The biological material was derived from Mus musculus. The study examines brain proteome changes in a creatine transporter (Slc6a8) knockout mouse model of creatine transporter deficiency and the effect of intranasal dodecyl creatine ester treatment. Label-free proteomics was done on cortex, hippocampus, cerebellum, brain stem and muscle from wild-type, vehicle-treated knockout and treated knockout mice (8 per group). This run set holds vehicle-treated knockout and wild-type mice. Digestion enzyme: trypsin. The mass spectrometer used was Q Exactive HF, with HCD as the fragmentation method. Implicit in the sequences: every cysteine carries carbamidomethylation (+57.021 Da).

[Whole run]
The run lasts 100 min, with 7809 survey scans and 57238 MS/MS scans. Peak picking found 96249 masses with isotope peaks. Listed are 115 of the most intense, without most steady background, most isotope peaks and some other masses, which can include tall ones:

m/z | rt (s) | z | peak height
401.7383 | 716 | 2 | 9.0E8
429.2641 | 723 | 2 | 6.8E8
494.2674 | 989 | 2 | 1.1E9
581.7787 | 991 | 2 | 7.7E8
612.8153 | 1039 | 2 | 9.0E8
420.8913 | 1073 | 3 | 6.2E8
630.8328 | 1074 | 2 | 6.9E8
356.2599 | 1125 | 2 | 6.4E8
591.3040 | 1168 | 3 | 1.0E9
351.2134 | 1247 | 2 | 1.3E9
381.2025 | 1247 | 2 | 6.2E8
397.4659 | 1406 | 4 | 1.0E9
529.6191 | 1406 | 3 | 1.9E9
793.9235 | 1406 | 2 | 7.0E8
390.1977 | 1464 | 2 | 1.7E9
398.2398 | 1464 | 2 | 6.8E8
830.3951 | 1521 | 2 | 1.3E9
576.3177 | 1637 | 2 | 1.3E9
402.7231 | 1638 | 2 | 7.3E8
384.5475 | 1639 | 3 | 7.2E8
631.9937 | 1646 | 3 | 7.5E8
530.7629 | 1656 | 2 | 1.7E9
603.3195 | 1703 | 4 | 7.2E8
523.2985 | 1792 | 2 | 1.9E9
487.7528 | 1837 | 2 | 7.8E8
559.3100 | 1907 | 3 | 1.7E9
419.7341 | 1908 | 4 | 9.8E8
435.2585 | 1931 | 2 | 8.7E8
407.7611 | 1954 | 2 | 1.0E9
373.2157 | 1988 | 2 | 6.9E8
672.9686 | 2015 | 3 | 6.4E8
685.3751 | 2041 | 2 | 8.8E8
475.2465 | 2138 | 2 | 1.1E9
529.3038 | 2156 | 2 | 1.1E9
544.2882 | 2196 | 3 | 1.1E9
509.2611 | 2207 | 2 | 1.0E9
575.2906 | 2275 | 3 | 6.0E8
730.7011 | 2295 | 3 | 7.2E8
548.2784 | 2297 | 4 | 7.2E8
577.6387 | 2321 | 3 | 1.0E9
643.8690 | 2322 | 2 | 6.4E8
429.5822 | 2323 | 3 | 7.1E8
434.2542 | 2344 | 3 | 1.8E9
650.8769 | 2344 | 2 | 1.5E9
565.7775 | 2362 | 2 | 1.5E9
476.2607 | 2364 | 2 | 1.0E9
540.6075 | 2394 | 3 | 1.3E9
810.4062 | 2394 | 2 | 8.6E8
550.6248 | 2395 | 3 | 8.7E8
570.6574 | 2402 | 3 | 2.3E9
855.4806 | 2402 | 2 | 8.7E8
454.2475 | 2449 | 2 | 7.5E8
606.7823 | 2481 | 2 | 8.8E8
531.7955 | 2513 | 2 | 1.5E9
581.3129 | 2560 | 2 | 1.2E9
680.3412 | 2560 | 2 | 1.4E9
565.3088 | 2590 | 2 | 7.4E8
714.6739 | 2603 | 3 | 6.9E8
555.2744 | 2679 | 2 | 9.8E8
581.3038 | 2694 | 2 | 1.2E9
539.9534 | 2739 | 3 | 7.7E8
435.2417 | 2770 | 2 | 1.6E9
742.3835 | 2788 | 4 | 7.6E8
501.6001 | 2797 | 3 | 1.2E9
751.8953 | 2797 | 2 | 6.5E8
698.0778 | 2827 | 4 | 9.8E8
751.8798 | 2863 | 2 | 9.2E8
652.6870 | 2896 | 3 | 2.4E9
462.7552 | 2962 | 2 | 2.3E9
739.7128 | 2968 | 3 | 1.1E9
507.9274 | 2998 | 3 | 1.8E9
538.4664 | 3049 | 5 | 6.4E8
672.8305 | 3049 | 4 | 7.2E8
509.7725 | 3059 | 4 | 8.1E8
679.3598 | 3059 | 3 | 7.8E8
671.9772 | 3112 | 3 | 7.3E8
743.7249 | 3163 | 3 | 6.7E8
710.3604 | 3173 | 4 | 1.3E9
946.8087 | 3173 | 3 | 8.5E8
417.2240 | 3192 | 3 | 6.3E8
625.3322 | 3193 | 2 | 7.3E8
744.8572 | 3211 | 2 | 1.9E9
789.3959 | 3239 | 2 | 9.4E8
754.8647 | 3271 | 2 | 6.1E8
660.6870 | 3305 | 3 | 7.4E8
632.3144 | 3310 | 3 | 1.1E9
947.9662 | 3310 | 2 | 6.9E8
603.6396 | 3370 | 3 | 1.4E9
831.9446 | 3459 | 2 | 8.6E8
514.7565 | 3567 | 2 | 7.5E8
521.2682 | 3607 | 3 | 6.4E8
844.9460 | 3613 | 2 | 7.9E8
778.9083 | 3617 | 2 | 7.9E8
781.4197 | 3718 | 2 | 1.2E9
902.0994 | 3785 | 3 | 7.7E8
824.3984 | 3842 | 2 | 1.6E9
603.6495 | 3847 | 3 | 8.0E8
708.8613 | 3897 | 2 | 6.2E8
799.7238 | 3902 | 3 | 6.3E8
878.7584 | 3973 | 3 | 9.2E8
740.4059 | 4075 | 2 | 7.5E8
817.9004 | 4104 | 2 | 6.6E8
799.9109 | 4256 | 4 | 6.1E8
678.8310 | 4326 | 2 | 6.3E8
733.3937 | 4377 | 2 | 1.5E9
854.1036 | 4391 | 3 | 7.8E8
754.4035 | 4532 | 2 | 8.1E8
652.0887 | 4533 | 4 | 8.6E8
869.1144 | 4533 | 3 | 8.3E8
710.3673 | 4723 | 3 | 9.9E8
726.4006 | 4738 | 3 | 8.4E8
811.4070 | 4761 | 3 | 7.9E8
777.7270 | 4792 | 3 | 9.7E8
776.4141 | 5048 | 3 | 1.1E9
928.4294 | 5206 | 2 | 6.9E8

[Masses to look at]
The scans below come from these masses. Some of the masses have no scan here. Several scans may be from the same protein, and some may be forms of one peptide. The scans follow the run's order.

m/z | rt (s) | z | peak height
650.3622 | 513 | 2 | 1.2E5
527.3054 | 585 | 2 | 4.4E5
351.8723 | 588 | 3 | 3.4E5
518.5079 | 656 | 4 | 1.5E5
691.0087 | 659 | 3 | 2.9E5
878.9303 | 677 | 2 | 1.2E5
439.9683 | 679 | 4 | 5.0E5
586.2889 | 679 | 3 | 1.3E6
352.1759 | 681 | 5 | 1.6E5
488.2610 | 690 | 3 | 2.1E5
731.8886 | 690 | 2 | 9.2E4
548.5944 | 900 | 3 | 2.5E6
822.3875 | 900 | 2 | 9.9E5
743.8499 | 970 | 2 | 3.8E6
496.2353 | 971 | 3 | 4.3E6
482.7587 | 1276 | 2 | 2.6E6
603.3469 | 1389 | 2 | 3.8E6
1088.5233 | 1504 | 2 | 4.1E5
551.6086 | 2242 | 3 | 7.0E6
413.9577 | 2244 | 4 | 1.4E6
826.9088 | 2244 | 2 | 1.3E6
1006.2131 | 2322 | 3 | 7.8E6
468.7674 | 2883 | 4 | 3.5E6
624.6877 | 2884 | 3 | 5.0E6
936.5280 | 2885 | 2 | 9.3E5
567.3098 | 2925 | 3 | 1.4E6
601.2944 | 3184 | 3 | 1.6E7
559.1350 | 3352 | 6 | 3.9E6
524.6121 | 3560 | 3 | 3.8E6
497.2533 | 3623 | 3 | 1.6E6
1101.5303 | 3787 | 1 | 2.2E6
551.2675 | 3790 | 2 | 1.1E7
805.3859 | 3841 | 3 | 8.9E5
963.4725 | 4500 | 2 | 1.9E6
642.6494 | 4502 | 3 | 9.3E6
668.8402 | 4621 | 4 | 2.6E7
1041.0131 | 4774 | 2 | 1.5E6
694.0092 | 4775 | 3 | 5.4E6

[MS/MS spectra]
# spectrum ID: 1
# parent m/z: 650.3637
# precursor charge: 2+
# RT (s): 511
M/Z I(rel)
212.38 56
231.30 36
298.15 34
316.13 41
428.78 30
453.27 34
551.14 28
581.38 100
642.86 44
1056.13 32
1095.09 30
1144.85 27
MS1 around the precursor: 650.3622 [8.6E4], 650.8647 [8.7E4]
Suggested sequence: LLPEDVLPFEK
Posterior probability: 60%
Other possibilities: none found
Protein: Dynein, axonemal, heavy chain 14 (Dnah14, A0A571BGC3), if the peptide is right
Peak assignments:
b4	453.27

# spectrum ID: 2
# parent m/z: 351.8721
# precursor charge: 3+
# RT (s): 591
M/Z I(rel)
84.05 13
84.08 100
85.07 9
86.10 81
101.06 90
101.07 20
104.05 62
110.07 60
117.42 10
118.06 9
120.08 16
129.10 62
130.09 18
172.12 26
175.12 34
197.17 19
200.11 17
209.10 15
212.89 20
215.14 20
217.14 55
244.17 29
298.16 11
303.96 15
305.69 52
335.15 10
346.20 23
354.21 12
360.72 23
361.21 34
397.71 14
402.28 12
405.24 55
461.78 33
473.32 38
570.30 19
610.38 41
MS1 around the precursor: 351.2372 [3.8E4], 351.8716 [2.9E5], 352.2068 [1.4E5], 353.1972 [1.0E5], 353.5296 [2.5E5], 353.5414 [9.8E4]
Suggested sequence: MLAQHAVKR
Posterior probability: 99%
Other possibilities: none found
Protein: Dolichyl-diphosphooligosaccharide--protein glycosyltransferase subunit 2 (Rpn2, Q9DBG6)
Peak assignments:
imm(Q-17)	84.05
imm(K-17)	84.08
imm(L/I)	86.10
imm(Q)	101.07
imm(M)	104.05
imm(H)	110.07
y1	175.12
internal-AQ	200.11
internal-HA	209.10
a2	217.14
b3-18	298.16
y5(2+)	305.69
parent-17(3+)	346.20
y6-17(2+)	361.21
y3	402.28
y7(2+)	405.24
y8(2+)	461.78
y4	473.32
y5	610.38

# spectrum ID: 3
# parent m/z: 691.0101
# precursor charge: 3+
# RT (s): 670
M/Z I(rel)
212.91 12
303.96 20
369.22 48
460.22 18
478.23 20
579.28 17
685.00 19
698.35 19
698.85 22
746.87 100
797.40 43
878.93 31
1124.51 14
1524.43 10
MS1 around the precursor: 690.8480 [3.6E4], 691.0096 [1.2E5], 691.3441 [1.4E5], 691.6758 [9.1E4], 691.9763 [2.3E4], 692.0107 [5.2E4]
Suggested sequence: EGKYTPPPHHSGREEPRP
Posterior probability: 90%
Other possibilities: none found
Protein: NADH dehydrogenase [ubiquinone] iron-sulfur protein 5 (Ndufs5, Q99LY9)
Peak assignments:
y3	369.22
b4-18	460.22
b4	478.23
b5	579.28
parent-18(3+)	685.00
y12(2+)	698.35
y12(2+)+i	698.85
y13(2+)	746.87
y14(2+)	797.40
y15(2+)	878.93

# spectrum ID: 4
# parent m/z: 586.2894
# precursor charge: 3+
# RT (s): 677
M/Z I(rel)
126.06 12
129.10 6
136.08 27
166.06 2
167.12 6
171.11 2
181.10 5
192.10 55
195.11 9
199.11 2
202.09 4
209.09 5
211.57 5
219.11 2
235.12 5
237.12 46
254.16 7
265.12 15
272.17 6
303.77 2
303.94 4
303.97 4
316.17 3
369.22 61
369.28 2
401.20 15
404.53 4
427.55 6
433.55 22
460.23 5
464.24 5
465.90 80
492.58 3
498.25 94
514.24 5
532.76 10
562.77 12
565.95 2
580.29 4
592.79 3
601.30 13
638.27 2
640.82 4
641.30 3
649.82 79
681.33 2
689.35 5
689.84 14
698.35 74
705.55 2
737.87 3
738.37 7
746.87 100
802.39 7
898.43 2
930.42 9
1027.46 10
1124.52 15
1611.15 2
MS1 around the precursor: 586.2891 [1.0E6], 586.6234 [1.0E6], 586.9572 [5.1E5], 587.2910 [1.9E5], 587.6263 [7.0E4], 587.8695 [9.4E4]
Against scan 3, this peptide measures about 314.16 Da lighter. The peaks in common include that scan's y3, y12(2+) and y13(2+). Shifted by that mass: scan 3's b5 to 265.12 (b2 here).
Suggested sequence: YTPPPHHSGREEPRP
Posterior probability: 99%
Other possibilities: none found
Protein: NADH dehydrogenase [ubiquinone] iron-sulfur protein 5 (Ndufs5, Q99LY9)
Peak assignments:
imm(Y)	136.08
internal-PP-28	167.12
internal-PP	195.11
internal-PH	235.12
a2	237.12
y2-18	254.16
b2	265.12
y2	272.17
y3	369.22
y8(2+)	464.24
y12(3+)	465.90
y13(3+)	498.25
y9(2+)	532.76
parent-18(3+)	580.29
y10-17(2+)	592.79
y10(2+)	601.30
y11-18(2+)	640.82
y11-17(2+)	641.30
y11(2+)	649.82
y12-18(2+)	689.35
y12-17(2+)	689.84
y12(2+)	698.35
y13-18(2+)	737.87
y13-17(2+)	738.37
y13(2+)	746.87

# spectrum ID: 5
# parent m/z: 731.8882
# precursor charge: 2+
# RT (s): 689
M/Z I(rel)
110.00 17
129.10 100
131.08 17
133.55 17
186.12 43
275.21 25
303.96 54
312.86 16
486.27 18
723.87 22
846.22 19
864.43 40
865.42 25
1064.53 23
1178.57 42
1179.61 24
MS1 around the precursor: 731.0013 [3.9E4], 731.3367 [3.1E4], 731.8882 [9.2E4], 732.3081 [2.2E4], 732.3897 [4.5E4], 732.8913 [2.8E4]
Suggested sequence: GKVNSITVDNCKK
Posterior probability: 99%
Other possibilities: none found
Protein: Adenylyl cyclase-associated protein 2 (Cap2, Q9CYT6)
Peak assignments:
y1-18	129.10
b2	186.12
y2	275.21
b5	486.27
y7	864.43
y9	1064.53
y10	1178.57

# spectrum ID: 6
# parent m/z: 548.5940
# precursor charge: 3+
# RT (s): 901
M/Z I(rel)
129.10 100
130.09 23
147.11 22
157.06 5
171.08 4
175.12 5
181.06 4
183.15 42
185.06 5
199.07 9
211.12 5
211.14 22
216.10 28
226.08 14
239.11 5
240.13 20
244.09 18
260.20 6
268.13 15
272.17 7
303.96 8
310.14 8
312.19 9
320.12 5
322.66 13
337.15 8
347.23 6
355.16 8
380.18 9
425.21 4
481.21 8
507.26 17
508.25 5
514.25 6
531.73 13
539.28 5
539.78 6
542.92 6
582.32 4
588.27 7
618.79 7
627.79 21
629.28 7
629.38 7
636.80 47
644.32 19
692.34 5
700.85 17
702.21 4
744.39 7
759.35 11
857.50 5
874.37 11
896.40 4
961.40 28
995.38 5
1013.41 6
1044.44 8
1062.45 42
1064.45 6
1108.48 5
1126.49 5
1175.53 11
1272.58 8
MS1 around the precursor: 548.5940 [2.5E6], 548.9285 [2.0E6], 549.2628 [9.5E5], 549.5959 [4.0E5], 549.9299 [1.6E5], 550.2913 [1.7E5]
Suggested sequence: NEKPLTSDDHCSLK
Posterior probability: 99%
Other possibilities: none found
Protein: Myomesin-1 (Myom1, Q62234)
Peak assignments:
y1-18	129.10
y1-17	130.09
y1	147.11
internal-PL-28	183.15
internal-PL	211.14
a2	216.10
b2-18	226.08
b2	244.09
y2	260.20
internal-PLT	312.19
y5(2+)	322.66
y3	347.23
b3-17	355.16
y6(2+)	380.18
y8(2+)	481.21
y4	507.26
internal-PLTSD	514.25
y9(2+)	531.73
parent-17(3+)	542.92
b5	582.32
y10(2+)	588.27
y11-18(2+)	627.79
internal-PLTSDD	629.28
y11(2+)	636.80
y5	644.32
y12-17(2+)	692.34
y12(2+)	700.85
y6	759.35
y7	874.37
y8	961.40
y9-18	1044.44
y9	1062.45
y10	1175.53
y11	1272.58

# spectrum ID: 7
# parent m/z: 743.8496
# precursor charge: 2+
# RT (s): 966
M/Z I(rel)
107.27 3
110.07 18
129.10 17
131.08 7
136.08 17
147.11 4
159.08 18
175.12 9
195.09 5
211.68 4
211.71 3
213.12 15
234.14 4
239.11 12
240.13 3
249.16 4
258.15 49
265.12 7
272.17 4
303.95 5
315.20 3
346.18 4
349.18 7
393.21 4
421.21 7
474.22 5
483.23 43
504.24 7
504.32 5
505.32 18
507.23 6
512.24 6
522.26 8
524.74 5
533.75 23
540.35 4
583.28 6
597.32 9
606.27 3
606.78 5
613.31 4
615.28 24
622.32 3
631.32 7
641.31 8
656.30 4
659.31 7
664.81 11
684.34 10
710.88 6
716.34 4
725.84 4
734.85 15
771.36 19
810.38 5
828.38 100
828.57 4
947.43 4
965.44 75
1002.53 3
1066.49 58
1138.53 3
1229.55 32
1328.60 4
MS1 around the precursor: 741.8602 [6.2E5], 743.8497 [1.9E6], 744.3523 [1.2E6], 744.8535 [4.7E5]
Suggested sequence: SAVYTHGSTAYSSR
Posterior probability: 99%
Other possibilities: none found
Protein: Myomesin-1 (Myom1, Q62234)
Peak assignments:
imm(H)	110.07
a2	131.08
imm(Y)	136.08
b2	159.08
y1	175.12
internal-HG	195.09
internal-TH	239.11
b3-18	240.13
b3	258.15
internal-YT	265.12
y3	349.18
a4	393.21
b4	421.21
y9-18(2+)	474.22
y9(2+)	483.23
b5-18	504.24
y4	512.24
b5	522.26
y10-18(2+)	524.74
y10(2+)	533.75
y5	583.28
y11(2+)	615.28
a6	631.32
b6-18	641.31
y12-17(2+)	656.30
b6	659.31
y12(2+)	664.81
y6	684.34
b7	716.34
parent-18(2+)	734.85
y7	771.36
y8-18	810.38
y8	828.38
y9-18	947.43
y9	965.44
y10	1066.49
b11	1138.53
y11	1229.55

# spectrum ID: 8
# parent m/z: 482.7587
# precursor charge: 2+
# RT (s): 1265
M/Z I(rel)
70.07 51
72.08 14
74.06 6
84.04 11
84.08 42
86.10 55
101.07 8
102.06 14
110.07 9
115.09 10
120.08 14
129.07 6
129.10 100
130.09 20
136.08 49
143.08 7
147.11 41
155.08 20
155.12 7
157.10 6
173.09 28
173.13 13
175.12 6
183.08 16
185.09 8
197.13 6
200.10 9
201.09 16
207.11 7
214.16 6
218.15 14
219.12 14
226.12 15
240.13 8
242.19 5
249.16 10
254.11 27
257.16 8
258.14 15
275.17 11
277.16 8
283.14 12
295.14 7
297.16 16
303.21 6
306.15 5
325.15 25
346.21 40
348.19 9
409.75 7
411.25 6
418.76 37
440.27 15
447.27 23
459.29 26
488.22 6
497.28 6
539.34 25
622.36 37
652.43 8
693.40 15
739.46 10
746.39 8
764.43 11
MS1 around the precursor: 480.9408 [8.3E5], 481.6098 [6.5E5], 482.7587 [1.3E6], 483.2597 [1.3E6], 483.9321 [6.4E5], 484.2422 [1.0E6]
Suggested sequence: EAAAYIAQK
Posterior probability: 99%
Other possibilities: none found
Protein: Myomesin-1 (Myom1, Q62234)
Peak assignments:
imm(E-18)	84.04
imm(K-17)	84.08
imm(L/I)	86.10
imm(Q)	101.07
a1	102.06
internal-AA-28	115.09
y1-18	129.10
y1-17	130.09
imm(Y)	136.08
internal-AA	143.08
y1	147.11
a2	173.09
b2-18	183.08
internal-AQ	200.10
b2	201.09
internal-YI-28	249.16
b3-18	254.11
y2-18	257.16
y2-17	258.14
y2	275.17
internal-YI	277.16
internal-AAY	306.15
b4-18	325.15
y3	346.21
internal-AYI	348.19
y4	459.29
b5-18	488.22
y5	622.36
y6	693.40
y7	764.43

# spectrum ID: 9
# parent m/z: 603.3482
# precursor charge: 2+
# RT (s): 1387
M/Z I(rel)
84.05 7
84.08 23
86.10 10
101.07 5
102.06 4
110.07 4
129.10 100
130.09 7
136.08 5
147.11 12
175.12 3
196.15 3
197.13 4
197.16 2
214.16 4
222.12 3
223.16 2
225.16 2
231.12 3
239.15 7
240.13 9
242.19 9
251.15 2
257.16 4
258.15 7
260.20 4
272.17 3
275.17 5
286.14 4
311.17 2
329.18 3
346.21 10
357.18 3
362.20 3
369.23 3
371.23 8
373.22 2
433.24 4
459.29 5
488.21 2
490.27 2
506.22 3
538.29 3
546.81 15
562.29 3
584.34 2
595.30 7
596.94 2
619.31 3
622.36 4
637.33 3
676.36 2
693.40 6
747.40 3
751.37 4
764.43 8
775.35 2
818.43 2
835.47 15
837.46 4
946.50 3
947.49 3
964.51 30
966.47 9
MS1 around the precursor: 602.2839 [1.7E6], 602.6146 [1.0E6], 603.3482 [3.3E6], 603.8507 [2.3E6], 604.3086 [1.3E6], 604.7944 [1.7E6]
Compared with scan 8, the neutral mass is about 241.18 Da heavier. Shared peaks include that scan's y1, y2, y3, y4, y5, y6 and y7.
Suggested sequence: IKEAAAYIAQK
Posterior probability: 99%
Other possibilities: none found
Protein: Myomesin-1 (Myom1, Q62234)
Peak assignments:
imm(E-18)	84.05
imm(K-17)	84.08
imm(L/I)	86.10
imm(Q)	101.07
imm(E)	102.06
y1-18	129.10
y1-17	130.09
imm(Y)	136.08
y1	147.11
b2-17	225.16
b2	242.19
y2-18	257.16
y2-17	258.15
y2	275.17
y3-17	329.18
y3	346.21
b3	371.23
y4	459.29
y10-17(2+)	538.29
y10(2+)	546.81
b6	584.34
y5	622.36
y6-17	676.36
y6	693.40
b7	747.40
y7	764.43
y8	835.47
y9-18	946.50
y9-17	947.49
y9	964.51

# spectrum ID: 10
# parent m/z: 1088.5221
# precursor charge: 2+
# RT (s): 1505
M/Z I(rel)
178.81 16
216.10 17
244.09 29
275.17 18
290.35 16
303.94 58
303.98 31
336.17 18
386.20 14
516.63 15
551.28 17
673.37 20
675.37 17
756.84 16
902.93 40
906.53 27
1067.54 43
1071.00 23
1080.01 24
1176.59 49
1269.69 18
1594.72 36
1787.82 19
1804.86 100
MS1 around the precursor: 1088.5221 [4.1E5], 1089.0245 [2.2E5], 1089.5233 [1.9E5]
Compared with scan 6, the neutral mass is about 532.27 Da heavier. Recurring here: scan 6's b2. Moved by the same mass, divided by the ion's charge: scan 6's y5 to 1176.59 (y10 here), y9 to 1594.72 (y14 here), y11 to 1804.86 (y16 here), y11(2+) to 902.93 (y16(2+) here).
Suggested sequence: NEKPLTSDDHCSLKFEAGK
Posterior probability: 90%
Other possibilities: none found
Protein: Myomesin-1 (Myom1, Q62234)
Peak assignments:
a2	216.10
b2	244.09
y3	275.17
y4-18	386.20
y5	551.28
y16(2+)	902.93
parent-17(2+)	1080.01
y10	1176.59
y14	1594.72
y16-17	1787.82
y16	1804.86

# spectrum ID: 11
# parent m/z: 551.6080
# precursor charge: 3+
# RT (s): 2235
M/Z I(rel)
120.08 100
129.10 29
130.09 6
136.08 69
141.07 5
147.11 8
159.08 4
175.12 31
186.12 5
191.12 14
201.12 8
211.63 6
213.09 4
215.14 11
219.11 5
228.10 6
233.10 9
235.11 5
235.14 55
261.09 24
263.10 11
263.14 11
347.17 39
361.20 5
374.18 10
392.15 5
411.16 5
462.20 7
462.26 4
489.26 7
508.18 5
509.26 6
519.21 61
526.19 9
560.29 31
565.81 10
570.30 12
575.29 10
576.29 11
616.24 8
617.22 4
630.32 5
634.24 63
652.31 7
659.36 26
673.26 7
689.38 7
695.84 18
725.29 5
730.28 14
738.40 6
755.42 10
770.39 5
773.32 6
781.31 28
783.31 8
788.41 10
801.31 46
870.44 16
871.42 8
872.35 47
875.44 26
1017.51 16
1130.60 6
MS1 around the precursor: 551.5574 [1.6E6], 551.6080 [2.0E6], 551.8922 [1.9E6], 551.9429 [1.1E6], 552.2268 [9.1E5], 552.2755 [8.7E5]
Suggested sequence: YVMELFDGKTGHQK
Posterior probability: 99%
Other possibilities: none found
Protein: Myomesin-1 (Myom1, Q62234)
Peak assignments:
imm(F)	120.08
y1-18	129.10
y1-17	130.09
imm(Y)	136.08
y1	147.11
a2	235.14
b2	263.14
internal-MEL	374.18
y9(2+)	509.26
y10(2+)	565.81
y5	570.30
y11(2+)	630.32
y12(2+)	695.84
y7-17	738.40
y7	755.42
y8	870.44
y9	1017.51
y10	1130.60
Apparently also in the isolation window: SGEHDFGAAFDGDGDR (3+, m/z 551.56): y1 175.12, y3 347.17, b4 411.16, y4 462.20, y5 519.21, b5 526.19, y6 634.24, b6 673.26, b7 730.28, y7 781.31, b8 801.31, b9 872.35

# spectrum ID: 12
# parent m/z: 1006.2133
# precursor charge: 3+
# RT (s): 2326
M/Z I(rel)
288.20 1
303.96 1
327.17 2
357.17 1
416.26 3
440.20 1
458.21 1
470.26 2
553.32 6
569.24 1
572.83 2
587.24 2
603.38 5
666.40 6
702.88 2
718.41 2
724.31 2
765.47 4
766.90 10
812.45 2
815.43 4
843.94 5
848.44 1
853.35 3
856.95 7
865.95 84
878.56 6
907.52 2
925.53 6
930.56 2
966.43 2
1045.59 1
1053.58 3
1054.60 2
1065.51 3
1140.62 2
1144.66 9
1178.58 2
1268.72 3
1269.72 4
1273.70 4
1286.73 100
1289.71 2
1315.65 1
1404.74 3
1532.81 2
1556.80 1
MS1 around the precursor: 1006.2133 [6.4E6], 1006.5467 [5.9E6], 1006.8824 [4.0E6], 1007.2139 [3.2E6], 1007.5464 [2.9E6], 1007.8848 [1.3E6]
Suggested sequence: IQIKLLFDETQGKPAVAVVDNGRGMTSK via the M+1 peak
Posterior probability: 50%
Other possibilities: LERTSVEVLDVQHNQITELPPNLLMK (prob. 10%); IQIKLLFDETQGKPAVAVVDN[+0.9840]GRGMTSK (prob. 5%)
Protein: Structural maintenance of chromosomes flexible hinge domain-containing protein 1 (Smchd1, Q6P5D8), if the peptide is right
Peak assignments (first sequence):
y16(2+)	815.43
y17(2+)	843.94
b21(2+)	1140.62

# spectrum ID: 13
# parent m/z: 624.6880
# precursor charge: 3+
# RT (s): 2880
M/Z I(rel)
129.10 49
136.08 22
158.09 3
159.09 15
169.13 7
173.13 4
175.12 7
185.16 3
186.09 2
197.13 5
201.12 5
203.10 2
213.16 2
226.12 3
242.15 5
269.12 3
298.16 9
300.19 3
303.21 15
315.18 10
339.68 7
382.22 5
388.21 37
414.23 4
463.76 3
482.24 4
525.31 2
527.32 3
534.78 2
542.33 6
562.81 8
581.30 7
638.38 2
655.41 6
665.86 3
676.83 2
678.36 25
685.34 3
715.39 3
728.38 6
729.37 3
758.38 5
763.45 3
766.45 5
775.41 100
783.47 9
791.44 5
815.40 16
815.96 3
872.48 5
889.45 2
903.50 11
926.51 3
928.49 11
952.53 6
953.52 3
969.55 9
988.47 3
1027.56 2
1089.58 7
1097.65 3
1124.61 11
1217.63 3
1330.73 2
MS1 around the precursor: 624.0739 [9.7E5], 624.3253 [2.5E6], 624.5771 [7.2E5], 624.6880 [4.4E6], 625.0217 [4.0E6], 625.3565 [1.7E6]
Suggested sequence: KNSLVLQWKPPVYSGR
Posterior probability: 99%
Other possibilities: none found
Protein: Myomesin-1 (Myom1, Q62234)
Peak assignments:
imm(Y)	136.08
y1-17	158.09
imm(W)	159.09
internal-PV-28	169.13
internal-SL-28	173.13
y1	175.12
internal-LV-28	185.16
internal-PV	197.13
internal-SL	201.12
internal-LV	213.16
b2-17	226.12
internal-LQ	242.15
internal-SLV	300.19
internal-WK	315.18
y6(2+)	339.68
y7(2+)	388.21
internal-NSLV	414.23
y4	482.24
b5-17	525.31
b5	542.33
y5	581.30
b6-17	638.38
b6	655.41
y11(2+)	665.86
y6	678.36
y7-17	758.38
b7-17	766.45
y7	775.41
b7	783.47
y15(2+)	872.48
y8	903.50
b8-17	952.53
b8	969.55
y9	1089.58
b9	1097.65
y10	1217.63
y11	1330.73

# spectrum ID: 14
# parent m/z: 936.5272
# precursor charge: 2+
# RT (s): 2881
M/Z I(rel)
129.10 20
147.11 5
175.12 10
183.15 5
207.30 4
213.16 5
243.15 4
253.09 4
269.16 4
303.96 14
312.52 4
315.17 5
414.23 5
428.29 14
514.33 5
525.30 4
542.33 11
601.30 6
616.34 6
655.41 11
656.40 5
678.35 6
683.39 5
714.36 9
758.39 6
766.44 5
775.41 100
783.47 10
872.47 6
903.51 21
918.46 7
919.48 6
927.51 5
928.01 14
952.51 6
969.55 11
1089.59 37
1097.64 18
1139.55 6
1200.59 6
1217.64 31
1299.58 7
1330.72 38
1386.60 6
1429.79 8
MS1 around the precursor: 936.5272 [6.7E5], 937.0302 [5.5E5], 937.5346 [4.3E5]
Same neutral mass as scan 13, in a different charge state and at about the same time. Recurring here: scan 13's y1, y6, y7, y8, y9, y10, y11 and y15(2+).
Suggested sequence: KNSLVLQWKPPVYSGR
Posterior probability: 99%
Other possibilities: none found
Protein: Myomesin-1 (Myom1, Q62234)
Peak assignments:
y1	175.12
internal-LV	213.16
b2	243.15
internal-NSLV	414.23
a5	514.33
b5-17	525.30
b5	542.33
b6	655.41
y6	678.35
y7-17	758.39
b7-17	766.44
y7	775.41
b7	783.47
y15(2+)	872.47
y8	903.51
parent-18(2+)	927.51
parent-17(2+)	928.01
b8-17	952.51
b8	969.55
y9	1089.59
b9	1097.64
y10-17	1200.59
y10	1217.64
y11	1330.72
y12	1429.79

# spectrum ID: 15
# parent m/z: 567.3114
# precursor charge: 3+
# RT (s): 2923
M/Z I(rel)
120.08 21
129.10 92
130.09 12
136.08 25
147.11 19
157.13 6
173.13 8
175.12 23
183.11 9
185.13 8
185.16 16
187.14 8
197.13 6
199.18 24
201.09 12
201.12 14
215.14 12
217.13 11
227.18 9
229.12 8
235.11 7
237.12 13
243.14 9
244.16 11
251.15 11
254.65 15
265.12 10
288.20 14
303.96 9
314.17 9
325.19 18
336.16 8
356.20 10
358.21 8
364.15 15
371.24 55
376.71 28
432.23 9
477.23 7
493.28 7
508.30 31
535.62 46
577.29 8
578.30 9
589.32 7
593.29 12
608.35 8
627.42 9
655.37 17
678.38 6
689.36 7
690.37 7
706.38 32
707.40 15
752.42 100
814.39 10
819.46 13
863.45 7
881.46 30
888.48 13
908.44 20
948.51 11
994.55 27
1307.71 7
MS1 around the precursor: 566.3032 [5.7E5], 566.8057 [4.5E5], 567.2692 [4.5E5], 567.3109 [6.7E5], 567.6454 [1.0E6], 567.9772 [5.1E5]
Suggested sequence: KTYAEILEPFHPVR
Posterior probability: 99%
Other possibilities: none found
Protein: NADH dehydrogenase [ubiquinone] 1 subunit C2 (Ndufc2, Q9CQ54)
Peak assignments:
imm(F)	120.08
imm(Y)	136.08
y1	175.12
internal-PV	197.13
internal-IL-28	199.18
internal-AE	201.09
internal-EI-28	215.14
internal-IL	227.18
internal-YA	235.11
internal-TY-28	237.12
internal-EI	243.14
y4(2+)	254.65
internal-TY	265.12
internal-AEI	314.17
internal-TYA	336.16
internal-YAE	364.15
y3	371.24
y6(2+)	376.71
y7-18(2+)	432.23
internal-YAEI	477.23
y4	508.30
b5	593.29
y5	655.37
a6	678.38
b6	706.38
y6	752.42
b7	819.46
y7-18	863.45
y7	881.46
b8	948.51
y8	994.55
y11	1307.71

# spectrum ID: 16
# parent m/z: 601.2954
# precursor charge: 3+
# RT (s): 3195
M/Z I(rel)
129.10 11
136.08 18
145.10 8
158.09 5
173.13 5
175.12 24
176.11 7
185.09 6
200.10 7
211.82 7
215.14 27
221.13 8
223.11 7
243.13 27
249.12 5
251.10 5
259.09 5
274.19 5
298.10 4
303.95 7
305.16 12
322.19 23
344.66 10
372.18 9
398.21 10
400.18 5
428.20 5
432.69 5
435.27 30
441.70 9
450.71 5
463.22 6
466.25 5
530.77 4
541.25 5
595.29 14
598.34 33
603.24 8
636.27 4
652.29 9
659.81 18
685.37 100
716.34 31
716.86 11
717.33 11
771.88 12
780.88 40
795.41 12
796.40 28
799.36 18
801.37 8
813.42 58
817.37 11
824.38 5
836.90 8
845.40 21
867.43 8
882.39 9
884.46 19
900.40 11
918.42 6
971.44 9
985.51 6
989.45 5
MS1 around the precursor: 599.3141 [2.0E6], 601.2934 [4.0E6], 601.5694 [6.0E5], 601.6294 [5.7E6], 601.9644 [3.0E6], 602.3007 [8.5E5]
Suggested sequence: FTCHGLTTAQSYIFR
Posterior probability: 99%
Other possibilities: none found
Protein: Myomesin-1 (Myom1, Q62234)
Peak assignments:
imm(Y)	136.08
y1-17	158.09
y1	175.12
internal-AQ	200.10
internal-LT	215.14
a2	221.13
internal-SY-28	223.11
b2	249.12
internal-SY	251.10
internal-CH	298.10
y2-17	305.16
y2	322.19
y6-18(2+)	398.21
b7-18(2+)	400.18
y3	435.27
b8-18(2+)	450.71
parent-18(3+)	595.29
y4	598.34
b5	603.24
y5	685.37
y6-18	795.41
y6-17	796.40
b7-18	799.36
y6	813.42
b7	817.37
y7-17	867.43
y7	884.46
b8-18	900.40
b8	918.42
b9-18	971.44
y8	985.51
b9	989.45

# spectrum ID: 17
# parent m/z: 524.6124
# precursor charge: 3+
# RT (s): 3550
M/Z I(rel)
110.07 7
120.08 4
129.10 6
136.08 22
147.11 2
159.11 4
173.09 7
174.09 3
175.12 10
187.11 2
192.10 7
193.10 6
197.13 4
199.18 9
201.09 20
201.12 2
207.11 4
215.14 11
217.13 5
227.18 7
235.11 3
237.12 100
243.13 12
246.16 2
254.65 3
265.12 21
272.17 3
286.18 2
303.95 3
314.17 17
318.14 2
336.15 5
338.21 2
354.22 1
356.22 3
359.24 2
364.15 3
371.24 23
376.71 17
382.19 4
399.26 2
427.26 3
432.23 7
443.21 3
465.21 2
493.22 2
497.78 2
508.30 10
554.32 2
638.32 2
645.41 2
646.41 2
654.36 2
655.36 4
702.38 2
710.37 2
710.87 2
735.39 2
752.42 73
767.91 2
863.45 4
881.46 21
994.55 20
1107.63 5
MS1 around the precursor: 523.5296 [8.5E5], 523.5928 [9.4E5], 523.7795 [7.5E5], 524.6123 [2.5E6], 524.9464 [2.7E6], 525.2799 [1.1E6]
Compared with scan 15, this peptide measures about 128.10 Da lighter. The peaks in common include that scan's y3, y4, y4(2+), y5, y6, y6(2+), y7 and y8.
Suggested sequence: TYAEILEPFHPVR
Posterior probability: 99%
Other possibilities: none found
Protein: NADH dehydrogenase [ubiquinone] 1 subunit C2 (Ndufc2, Q9CQ54)
Peak assignments:
imm(H)	110.07
imm(F)	120.08
imm(Y)	136.08
internal-AE-28	173.09
y1	175.12
internal-PV	197.13
internal-IL-28	199.18
internal-AE	201.09
internal-YA-28	207.11
internal-EI-28	215.14
internal-IL	227.18
internal-YA	235.11
a2	237.12
internal-EI	243.13
y4(2+)	254.65
b2	265.12
internal-AEI	314.17
b3-18	318.14
b3	336.15
internal-EIL-18	338.21
y3-17	354.22
internal-EIL	356.22
internal-YAE	364.15
y3	371.24
y6(2+)	376.71
internal-PFH	382.19
internal-AEIL	427.26
y7-18(2+)	432.23
y8(2+)	497.78
y4	508.30
y9(2+)	554.32
y11(2+)	654.36
y5	655.36
y6-17	735.39
y6	752.42
y7-18	863.45
y7	881.46
y8	994.55
y9	1107.63

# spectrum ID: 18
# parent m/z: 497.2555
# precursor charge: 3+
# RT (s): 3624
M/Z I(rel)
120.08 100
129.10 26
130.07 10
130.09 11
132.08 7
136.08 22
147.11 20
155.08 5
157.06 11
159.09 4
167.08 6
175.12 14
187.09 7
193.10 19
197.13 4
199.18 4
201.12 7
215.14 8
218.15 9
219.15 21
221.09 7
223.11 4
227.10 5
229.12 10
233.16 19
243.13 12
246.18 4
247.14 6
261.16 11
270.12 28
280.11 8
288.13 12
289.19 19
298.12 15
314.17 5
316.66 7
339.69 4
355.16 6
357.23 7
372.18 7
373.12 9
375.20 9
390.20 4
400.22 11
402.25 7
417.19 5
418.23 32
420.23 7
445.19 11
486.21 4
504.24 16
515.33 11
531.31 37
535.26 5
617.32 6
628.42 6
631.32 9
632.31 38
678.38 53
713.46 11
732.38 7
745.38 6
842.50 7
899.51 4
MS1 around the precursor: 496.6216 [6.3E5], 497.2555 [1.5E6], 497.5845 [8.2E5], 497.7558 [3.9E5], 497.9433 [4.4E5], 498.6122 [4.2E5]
Suggested sequence: LEELEEIDISGNK via the M+1 peak
Posterior probability: 45%
Other possibilities: SVEEEERVWKAK (prob. 10%)
Protein: PH domain leucine-rich repeat-containing protein phosphatase 1 (Phlpp1, Q8CHE4), if the peptide is right
Peak assignments (first sequence):
y1-18	129.10
y1-17	130.09
y1	147.11
a2	215.14
b2	243.13
y2	261.16
b3	372.18

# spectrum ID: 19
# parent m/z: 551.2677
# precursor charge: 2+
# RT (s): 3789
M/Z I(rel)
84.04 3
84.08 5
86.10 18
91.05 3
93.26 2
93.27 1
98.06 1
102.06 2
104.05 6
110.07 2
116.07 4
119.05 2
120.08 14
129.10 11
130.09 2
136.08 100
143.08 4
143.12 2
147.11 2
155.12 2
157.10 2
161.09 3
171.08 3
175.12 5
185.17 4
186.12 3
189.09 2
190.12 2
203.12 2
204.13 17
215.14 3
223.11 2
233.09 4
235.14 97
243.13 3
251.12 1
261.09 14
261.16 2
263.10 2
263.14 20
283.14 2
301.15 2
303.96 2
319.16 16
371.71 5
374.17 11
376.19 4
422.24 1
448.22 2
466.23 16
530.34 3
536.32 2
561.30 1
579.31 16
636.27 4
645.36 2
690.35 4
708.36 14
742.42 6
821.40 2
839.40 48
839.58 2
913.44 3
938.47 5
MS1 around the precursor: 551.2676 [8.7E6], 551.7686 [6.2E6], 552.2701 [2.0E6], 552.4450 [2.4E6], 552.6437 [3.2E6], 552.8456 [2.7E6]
Relative to scan 11, this peptide measures about 551.28 Da lighter. Shared peaks include that scan's b2 and y1. Moved by the same mass: scan 11's y7 to 204.13 (y2 here), y8 to 319.16 (y3 here), y9 to 466.23 (y4 here), y10 to 579.31 (y5 here).
Suggested sequence: YVMELFDGK
Posterior probability: 99%
Other possibilities: none found
Protein: Myomesin-1 (Myom1, Q62234)
Peak assignments:
imm(E-18)	84.04
imm(K-17)	84.08
imm(L/I)	86.10
imm(E)	102.06
imm(M)	104.05
imm(F)	120.08
y1-18	129.10
y1-17	130.09
imm(Y)	136.08
y1	147.11
y2-18	186.12
y2	204.13
internal-EL-28	215.14
internal-ME-28	233.09
a2	235.14
internal-EL	243.13
internal-ME	261.09
internal-LF	261.16
internal-FD	263.10
b2	263.14
y3-18	301.15
y3	319.16
internal-MEL	374.17
internal-LFD	376.19
y4-18	448.22
y4	466.23
y5-18	561.30
y5	579.31
y6-18	690.35
y6	708.36
y7	839.40
y8	938.47

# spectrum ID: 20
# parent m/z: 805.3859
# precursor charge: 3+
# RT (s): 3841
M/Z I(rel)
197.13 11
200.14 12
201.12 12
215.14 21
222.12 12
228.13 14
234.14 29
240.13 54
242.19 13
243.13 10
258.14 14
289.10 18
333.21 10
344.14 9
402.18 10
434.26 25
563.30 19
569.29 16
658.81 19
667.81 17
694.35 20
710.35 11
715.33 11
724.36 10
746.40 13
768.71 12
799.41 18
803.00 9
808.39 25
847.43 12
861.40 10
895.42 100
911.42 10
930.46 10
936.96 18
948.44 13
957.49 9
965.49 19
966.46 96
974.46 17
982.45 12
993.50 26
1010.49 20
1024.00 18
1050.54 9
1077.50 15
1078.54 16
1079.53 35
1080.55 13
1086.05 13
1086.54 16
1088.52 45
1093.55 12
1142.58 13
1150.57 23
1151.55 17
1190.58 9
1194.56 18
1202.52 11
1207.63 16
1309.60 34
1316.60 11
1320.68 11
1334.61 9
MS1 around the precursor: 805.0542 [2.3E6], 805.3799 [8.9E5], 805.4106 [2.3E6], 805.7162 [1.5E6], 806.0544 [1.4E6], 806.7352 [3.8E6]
Suggested sequence: no confident match
Part of the spectrum fits: EKSELKM[+15.9949]EIDDLASNMETVSK (3+, m/z 805.05): y2 234.14, b2 258.14, y3 333.21, y4 434.26, y5 563.30, y6 694.35, y7 808.39, y8 895.42, y9 966.46, y11 1194.56, y12 1309.60, b11 1334.61

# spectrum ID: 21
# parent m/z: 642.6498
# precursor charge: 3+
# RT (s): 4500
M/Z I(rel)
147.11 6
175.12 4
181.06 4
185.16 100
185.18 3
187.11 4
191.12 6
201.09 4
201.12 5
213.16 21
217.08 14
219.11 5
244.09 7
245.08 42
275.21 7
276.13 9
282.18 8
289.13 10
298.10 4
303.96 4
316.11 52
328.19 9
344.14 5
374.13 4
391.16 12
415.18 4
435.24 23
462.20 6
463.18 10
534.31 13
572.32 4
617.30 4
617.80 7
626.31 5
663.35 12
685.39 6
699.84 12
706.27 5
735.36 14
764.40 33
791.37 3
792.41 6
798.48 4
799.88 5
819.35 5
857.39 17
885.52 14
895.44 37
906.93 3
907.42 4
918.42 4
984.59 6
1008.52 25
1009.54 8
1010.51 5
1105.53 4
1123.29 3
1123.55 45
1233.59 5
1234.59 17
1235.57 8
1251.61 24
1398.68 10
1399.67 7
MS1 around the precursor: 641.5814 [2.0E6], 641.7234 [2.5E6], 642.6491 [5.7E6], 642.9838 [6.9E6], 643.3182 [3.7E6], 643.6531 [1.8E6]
Suggested sequence: LVDEAFQDLMTEVCKK
Posterior probability: 99%
Other possibilities: none found
Protein: Myomesin-1 (Myom1, Q62234)
Peak assignments:
y1	147.11
a2	185.16
internal-AF-28	191.12
internal-EA	201.09
b2	213.16
internal-DE-28	217.08
internal-AF	219.11
internal-QD	244.09
internal-DE	245.08
y2	275.21
internal-FQ	276.13
internal-CK	289.13
internal-DEA-18	298.10
internal-DEA	316.11
b3	328.19
internal-VDE	344.14
internal-FQD	391.16
internal-VDEA	415.18
y3	435.24
internal-AFQD	462.20
internal-DEAF	463.18
y4	534.31
y10-18(2+)	617.30
y10-17(2+)	617.80
y10(2+)	626.31
y5	663.35
y11(2+)	699.84
y12(2+)	735.36
y6	764.40
y13-17(2+)	791.37
y13(2+)	799.88
y14(2+)	857.39
y7	895.44
y15(2+)	906.93
b8	918.42
y8	1008.52
y9-18	1105.53
y9	1123.55
y10-18	1233.59
y10-17	1234.59
y10	1251.61
y11	1398.68

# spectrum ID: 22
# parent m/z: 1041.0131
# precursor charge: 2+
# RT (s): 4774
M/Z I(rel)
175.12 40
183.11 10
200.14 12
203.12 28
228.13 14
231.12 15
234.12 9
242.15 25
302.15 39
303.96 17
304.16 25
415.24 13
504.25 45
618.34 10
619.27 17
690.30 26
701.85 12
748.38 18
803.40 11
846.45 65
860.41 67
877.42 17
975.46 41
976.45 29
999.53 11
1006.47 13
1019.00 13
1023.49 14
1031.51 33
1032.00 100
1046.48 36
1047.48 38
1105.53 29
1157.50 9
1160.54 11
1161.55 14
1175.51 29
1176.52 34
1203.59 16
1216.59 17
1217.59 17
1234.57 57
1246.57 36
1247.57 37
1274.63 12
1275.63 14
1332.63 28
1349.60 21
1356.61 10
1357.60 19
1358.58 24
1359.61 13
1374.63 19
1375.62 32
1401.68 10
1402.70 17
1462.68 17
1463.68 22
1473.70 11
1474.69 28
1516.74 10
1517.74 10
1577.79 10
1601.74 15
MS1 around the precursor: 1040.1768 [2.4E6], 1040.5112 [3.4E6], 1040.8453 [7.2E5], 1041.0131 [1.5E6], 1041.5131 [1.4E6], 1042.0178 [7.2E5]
Suggested sequence: NFSLRIDEVEEMLTNNR via the M+1 peak
Posterior probability: 99%
Other possibilities: none found
Protein: NADH dehydrogenase [ubiquinone] iron-sulfur protein 2, mitochondrial (Ndufs2, Q91WD5)
Peak assignments:
y1	175.12
a2	234.12
y4	504.25
b5	618.34
y6	748.38
b7	846.45
y7	877.42
y8	1006.47
parent-18(2+)	1031.51
parent-17(2+)	1032.00
y9	1105.53
b10	1203.59
y10	1234.57
b11	1332.63
y11	1349.60
y12	1462.68
b12	1463.68
y13-17	1601.74

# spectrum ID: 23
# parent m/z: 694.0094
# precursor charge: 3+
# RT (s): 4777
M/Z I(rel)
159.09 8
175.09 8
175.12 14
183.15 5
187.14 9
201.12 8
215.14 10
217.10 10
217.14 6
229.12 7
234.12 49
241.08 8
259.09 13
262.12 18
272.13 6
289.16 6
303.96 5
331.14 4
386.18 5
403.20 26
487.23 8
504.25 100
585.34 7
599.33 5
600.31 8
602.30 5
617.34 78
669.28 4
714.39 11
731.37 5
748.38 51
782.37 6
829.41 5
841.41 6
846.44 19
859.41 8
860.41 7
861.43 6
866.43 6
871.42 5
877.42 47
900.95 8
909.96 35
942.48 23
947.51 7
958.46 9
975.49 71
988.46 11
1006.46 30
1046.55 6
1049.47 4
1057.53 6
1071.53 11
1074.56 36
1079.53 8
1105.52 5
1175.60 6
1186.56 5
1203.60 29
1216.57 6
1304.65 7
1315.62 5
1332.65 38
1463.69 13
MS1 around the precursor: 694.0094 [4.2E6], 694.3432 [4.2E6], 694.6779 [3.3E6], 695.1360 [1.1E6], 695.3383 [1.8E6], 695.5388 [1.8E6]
Suggested sequence: NFSLRIDEVEEMLTNNR
Posterior probability: 99%
Other possibilities: none found
Protein: NADH dehydrogenase [ubiquinone] iron-sulfur protein 2, mitochondrial (Ndufs2, Q91WD5)
Peak assignments:
y1	175.12
internal-LT-28	187.14
internal-SL	201.12
internal-LT	215.14
internal-ID	229.12
a2	234.12
internal-EE-18	241.08
internal-EE	259.09
b2	262.12
y2-17	272.13
y2	289.16
b3-18	331.14
y3-17	386.18
y3	403.20
y4-17	487.23
y4	504.25
y5-18	599.33
y5-17	600.31
b10(2+)	602.30
y5	617.34
b6-17	714.39
y6	748.38
b7-17	829.41
b7	846.44
y7-18	859.41
y14(2+)	866.43
y7	877.42
y15-18(2+)	900.95
y15(2+)	909.96
b8-17	958.46
b8	975.49
y8-18	988.46
y8	1006.46
a9	1046.55
b9-17	1057.53
b9	1074.56
y9	1105.52
b10	1203.60
a11	1304.65
b11-17	1315.62
b11	1332.65
b12	1463.69

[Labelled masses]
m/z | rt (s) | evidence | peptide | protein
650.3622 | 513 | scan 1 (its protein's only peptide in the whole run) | LLPEDVLPFEK (uncertain) | Dnah14, if the peptide is right (rests on one peptide)
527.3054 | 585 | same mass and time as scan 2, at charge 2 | MLAQHAVKR | Rpn2
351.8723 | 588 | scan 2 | MLAQHAVKR | Rpn2
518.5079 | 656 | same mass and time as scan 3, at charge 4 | EGKYTPPPHHSGREEPRP | Ndufs5
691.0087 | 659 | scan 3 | EGKYTPPPHHSGREEPRP | Ndufs5
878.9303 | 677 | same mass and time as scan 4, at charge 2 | YTPPPHHSGREEPRP | Ndufs5
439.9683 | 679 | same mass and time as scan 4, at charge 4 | YTPPPHHSGREEPRP | Ndufs5
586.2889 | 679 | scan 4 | YTPPPHHSGREEPRP | Ndufs5
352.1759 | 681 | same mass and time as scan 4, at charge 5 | YTPPPHHSGREEPRP | Ndufs5
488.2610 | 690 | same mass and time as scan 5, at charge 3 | GKVNSITVDNCKK | Cap2
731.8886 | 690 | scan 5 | GKVNSITVDNCKK | Cap2
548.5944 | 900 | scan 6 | NEKPLTSDDHCSLK | Myom1
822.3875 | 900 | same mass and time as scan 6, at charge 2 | NEKPLTSDDHCSLK | Myom1
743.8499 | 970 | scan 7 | SAVYTHGSTAYSSR | Myom1
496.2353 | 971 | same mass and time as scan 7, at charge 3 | SAVYTHGSTAYSSR | Myom1
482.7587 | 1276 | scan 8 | EAAAYIAQK | Myom1
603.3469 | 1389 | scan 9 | IKEAAAYIAQK | Myom1
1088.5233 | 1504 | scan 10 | NEKPLTSDDHCSLKFEAGK | Myom1
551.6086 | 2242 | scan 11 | YVMELFDGKTGHQK | Myom1
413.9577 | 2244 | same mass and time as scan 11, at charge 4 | YVMELFDGKTGHQK | Myom1
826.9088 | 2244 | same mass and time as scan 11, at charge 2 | YVMELFDGKTGHQK | Myom1
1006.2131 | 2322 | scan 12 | IQIKLLFDETQGKPAVAVVDNGRGMTSK via the M+1 peak (uncertain) | Smchd1, if the peptide is right
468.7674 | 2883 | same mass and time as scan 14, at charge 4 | KNSLVLQWKPPVYSGR | Myom1
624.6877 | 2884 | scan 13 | KNSLVLQWKPPVYSGR | Myom1
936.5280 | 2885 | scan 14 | KNSLVLQWKPPVYSGR | Myom1
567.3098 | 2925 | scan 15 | KTYAEILEPFHPVR | Ndufc2
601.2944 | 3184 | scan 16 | FTCHGLTTAQSYIFR | Myom1
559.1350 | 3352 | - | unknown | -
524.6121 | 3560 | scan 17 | TYAEILEPFHPVR | Ndufc2
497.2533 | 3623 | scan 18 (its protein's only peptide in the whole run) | LEELEEIDISGNK via the M+1 peak (only a guess) | Phlpp1, if the peptide is right (rests on one peptide)
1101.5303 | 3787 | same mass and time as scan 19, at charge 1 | YVMELFDGK | Myom1
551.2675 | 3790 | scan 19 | YVMELFDGK | Myom1
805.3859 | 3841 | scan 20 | unknown | -
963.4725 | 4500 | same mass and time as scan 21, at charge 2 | LVDEAFQDLMTEVCKK | Myom1
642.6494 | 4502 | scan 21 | LVDEAFQDLMTEVCKK | Myom1
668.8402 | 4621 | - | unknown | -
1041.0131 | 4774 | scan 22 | NFSLRIDEVEEMLTNNR via the M+1 peak | Ndufs2
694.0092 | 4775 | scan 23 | NFSLRIDEVEEMLTNNR | Ndufs2

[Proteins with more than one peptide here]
- Scans 3 and 4: 2 peptides of NADH dehydrogenase [ubiquinone] iron-sulfur protein 5 (Ndufs5, Q99LY9). These scans cover residues 89-106 of its 106 residues.
- Scans 6, 7, 8, 9, 10, 11, 13, 14, 16, 19 and 21: 10 peptides of Myomesin-1 (Myom1, Q62234). These scans cover residues 36-49, 170-180, 776-790, 1034-1049, 1425-1440, 1511-1524 and 1591-1609 of its 1667 residues.
- Scans 15 and 17: 2 peptides of NADH dehydrogenase [ubiquinone] 1 subunit C2 (Ndufc2, Q9CQ54). These scans cover residues 107-120 of its 120 residues.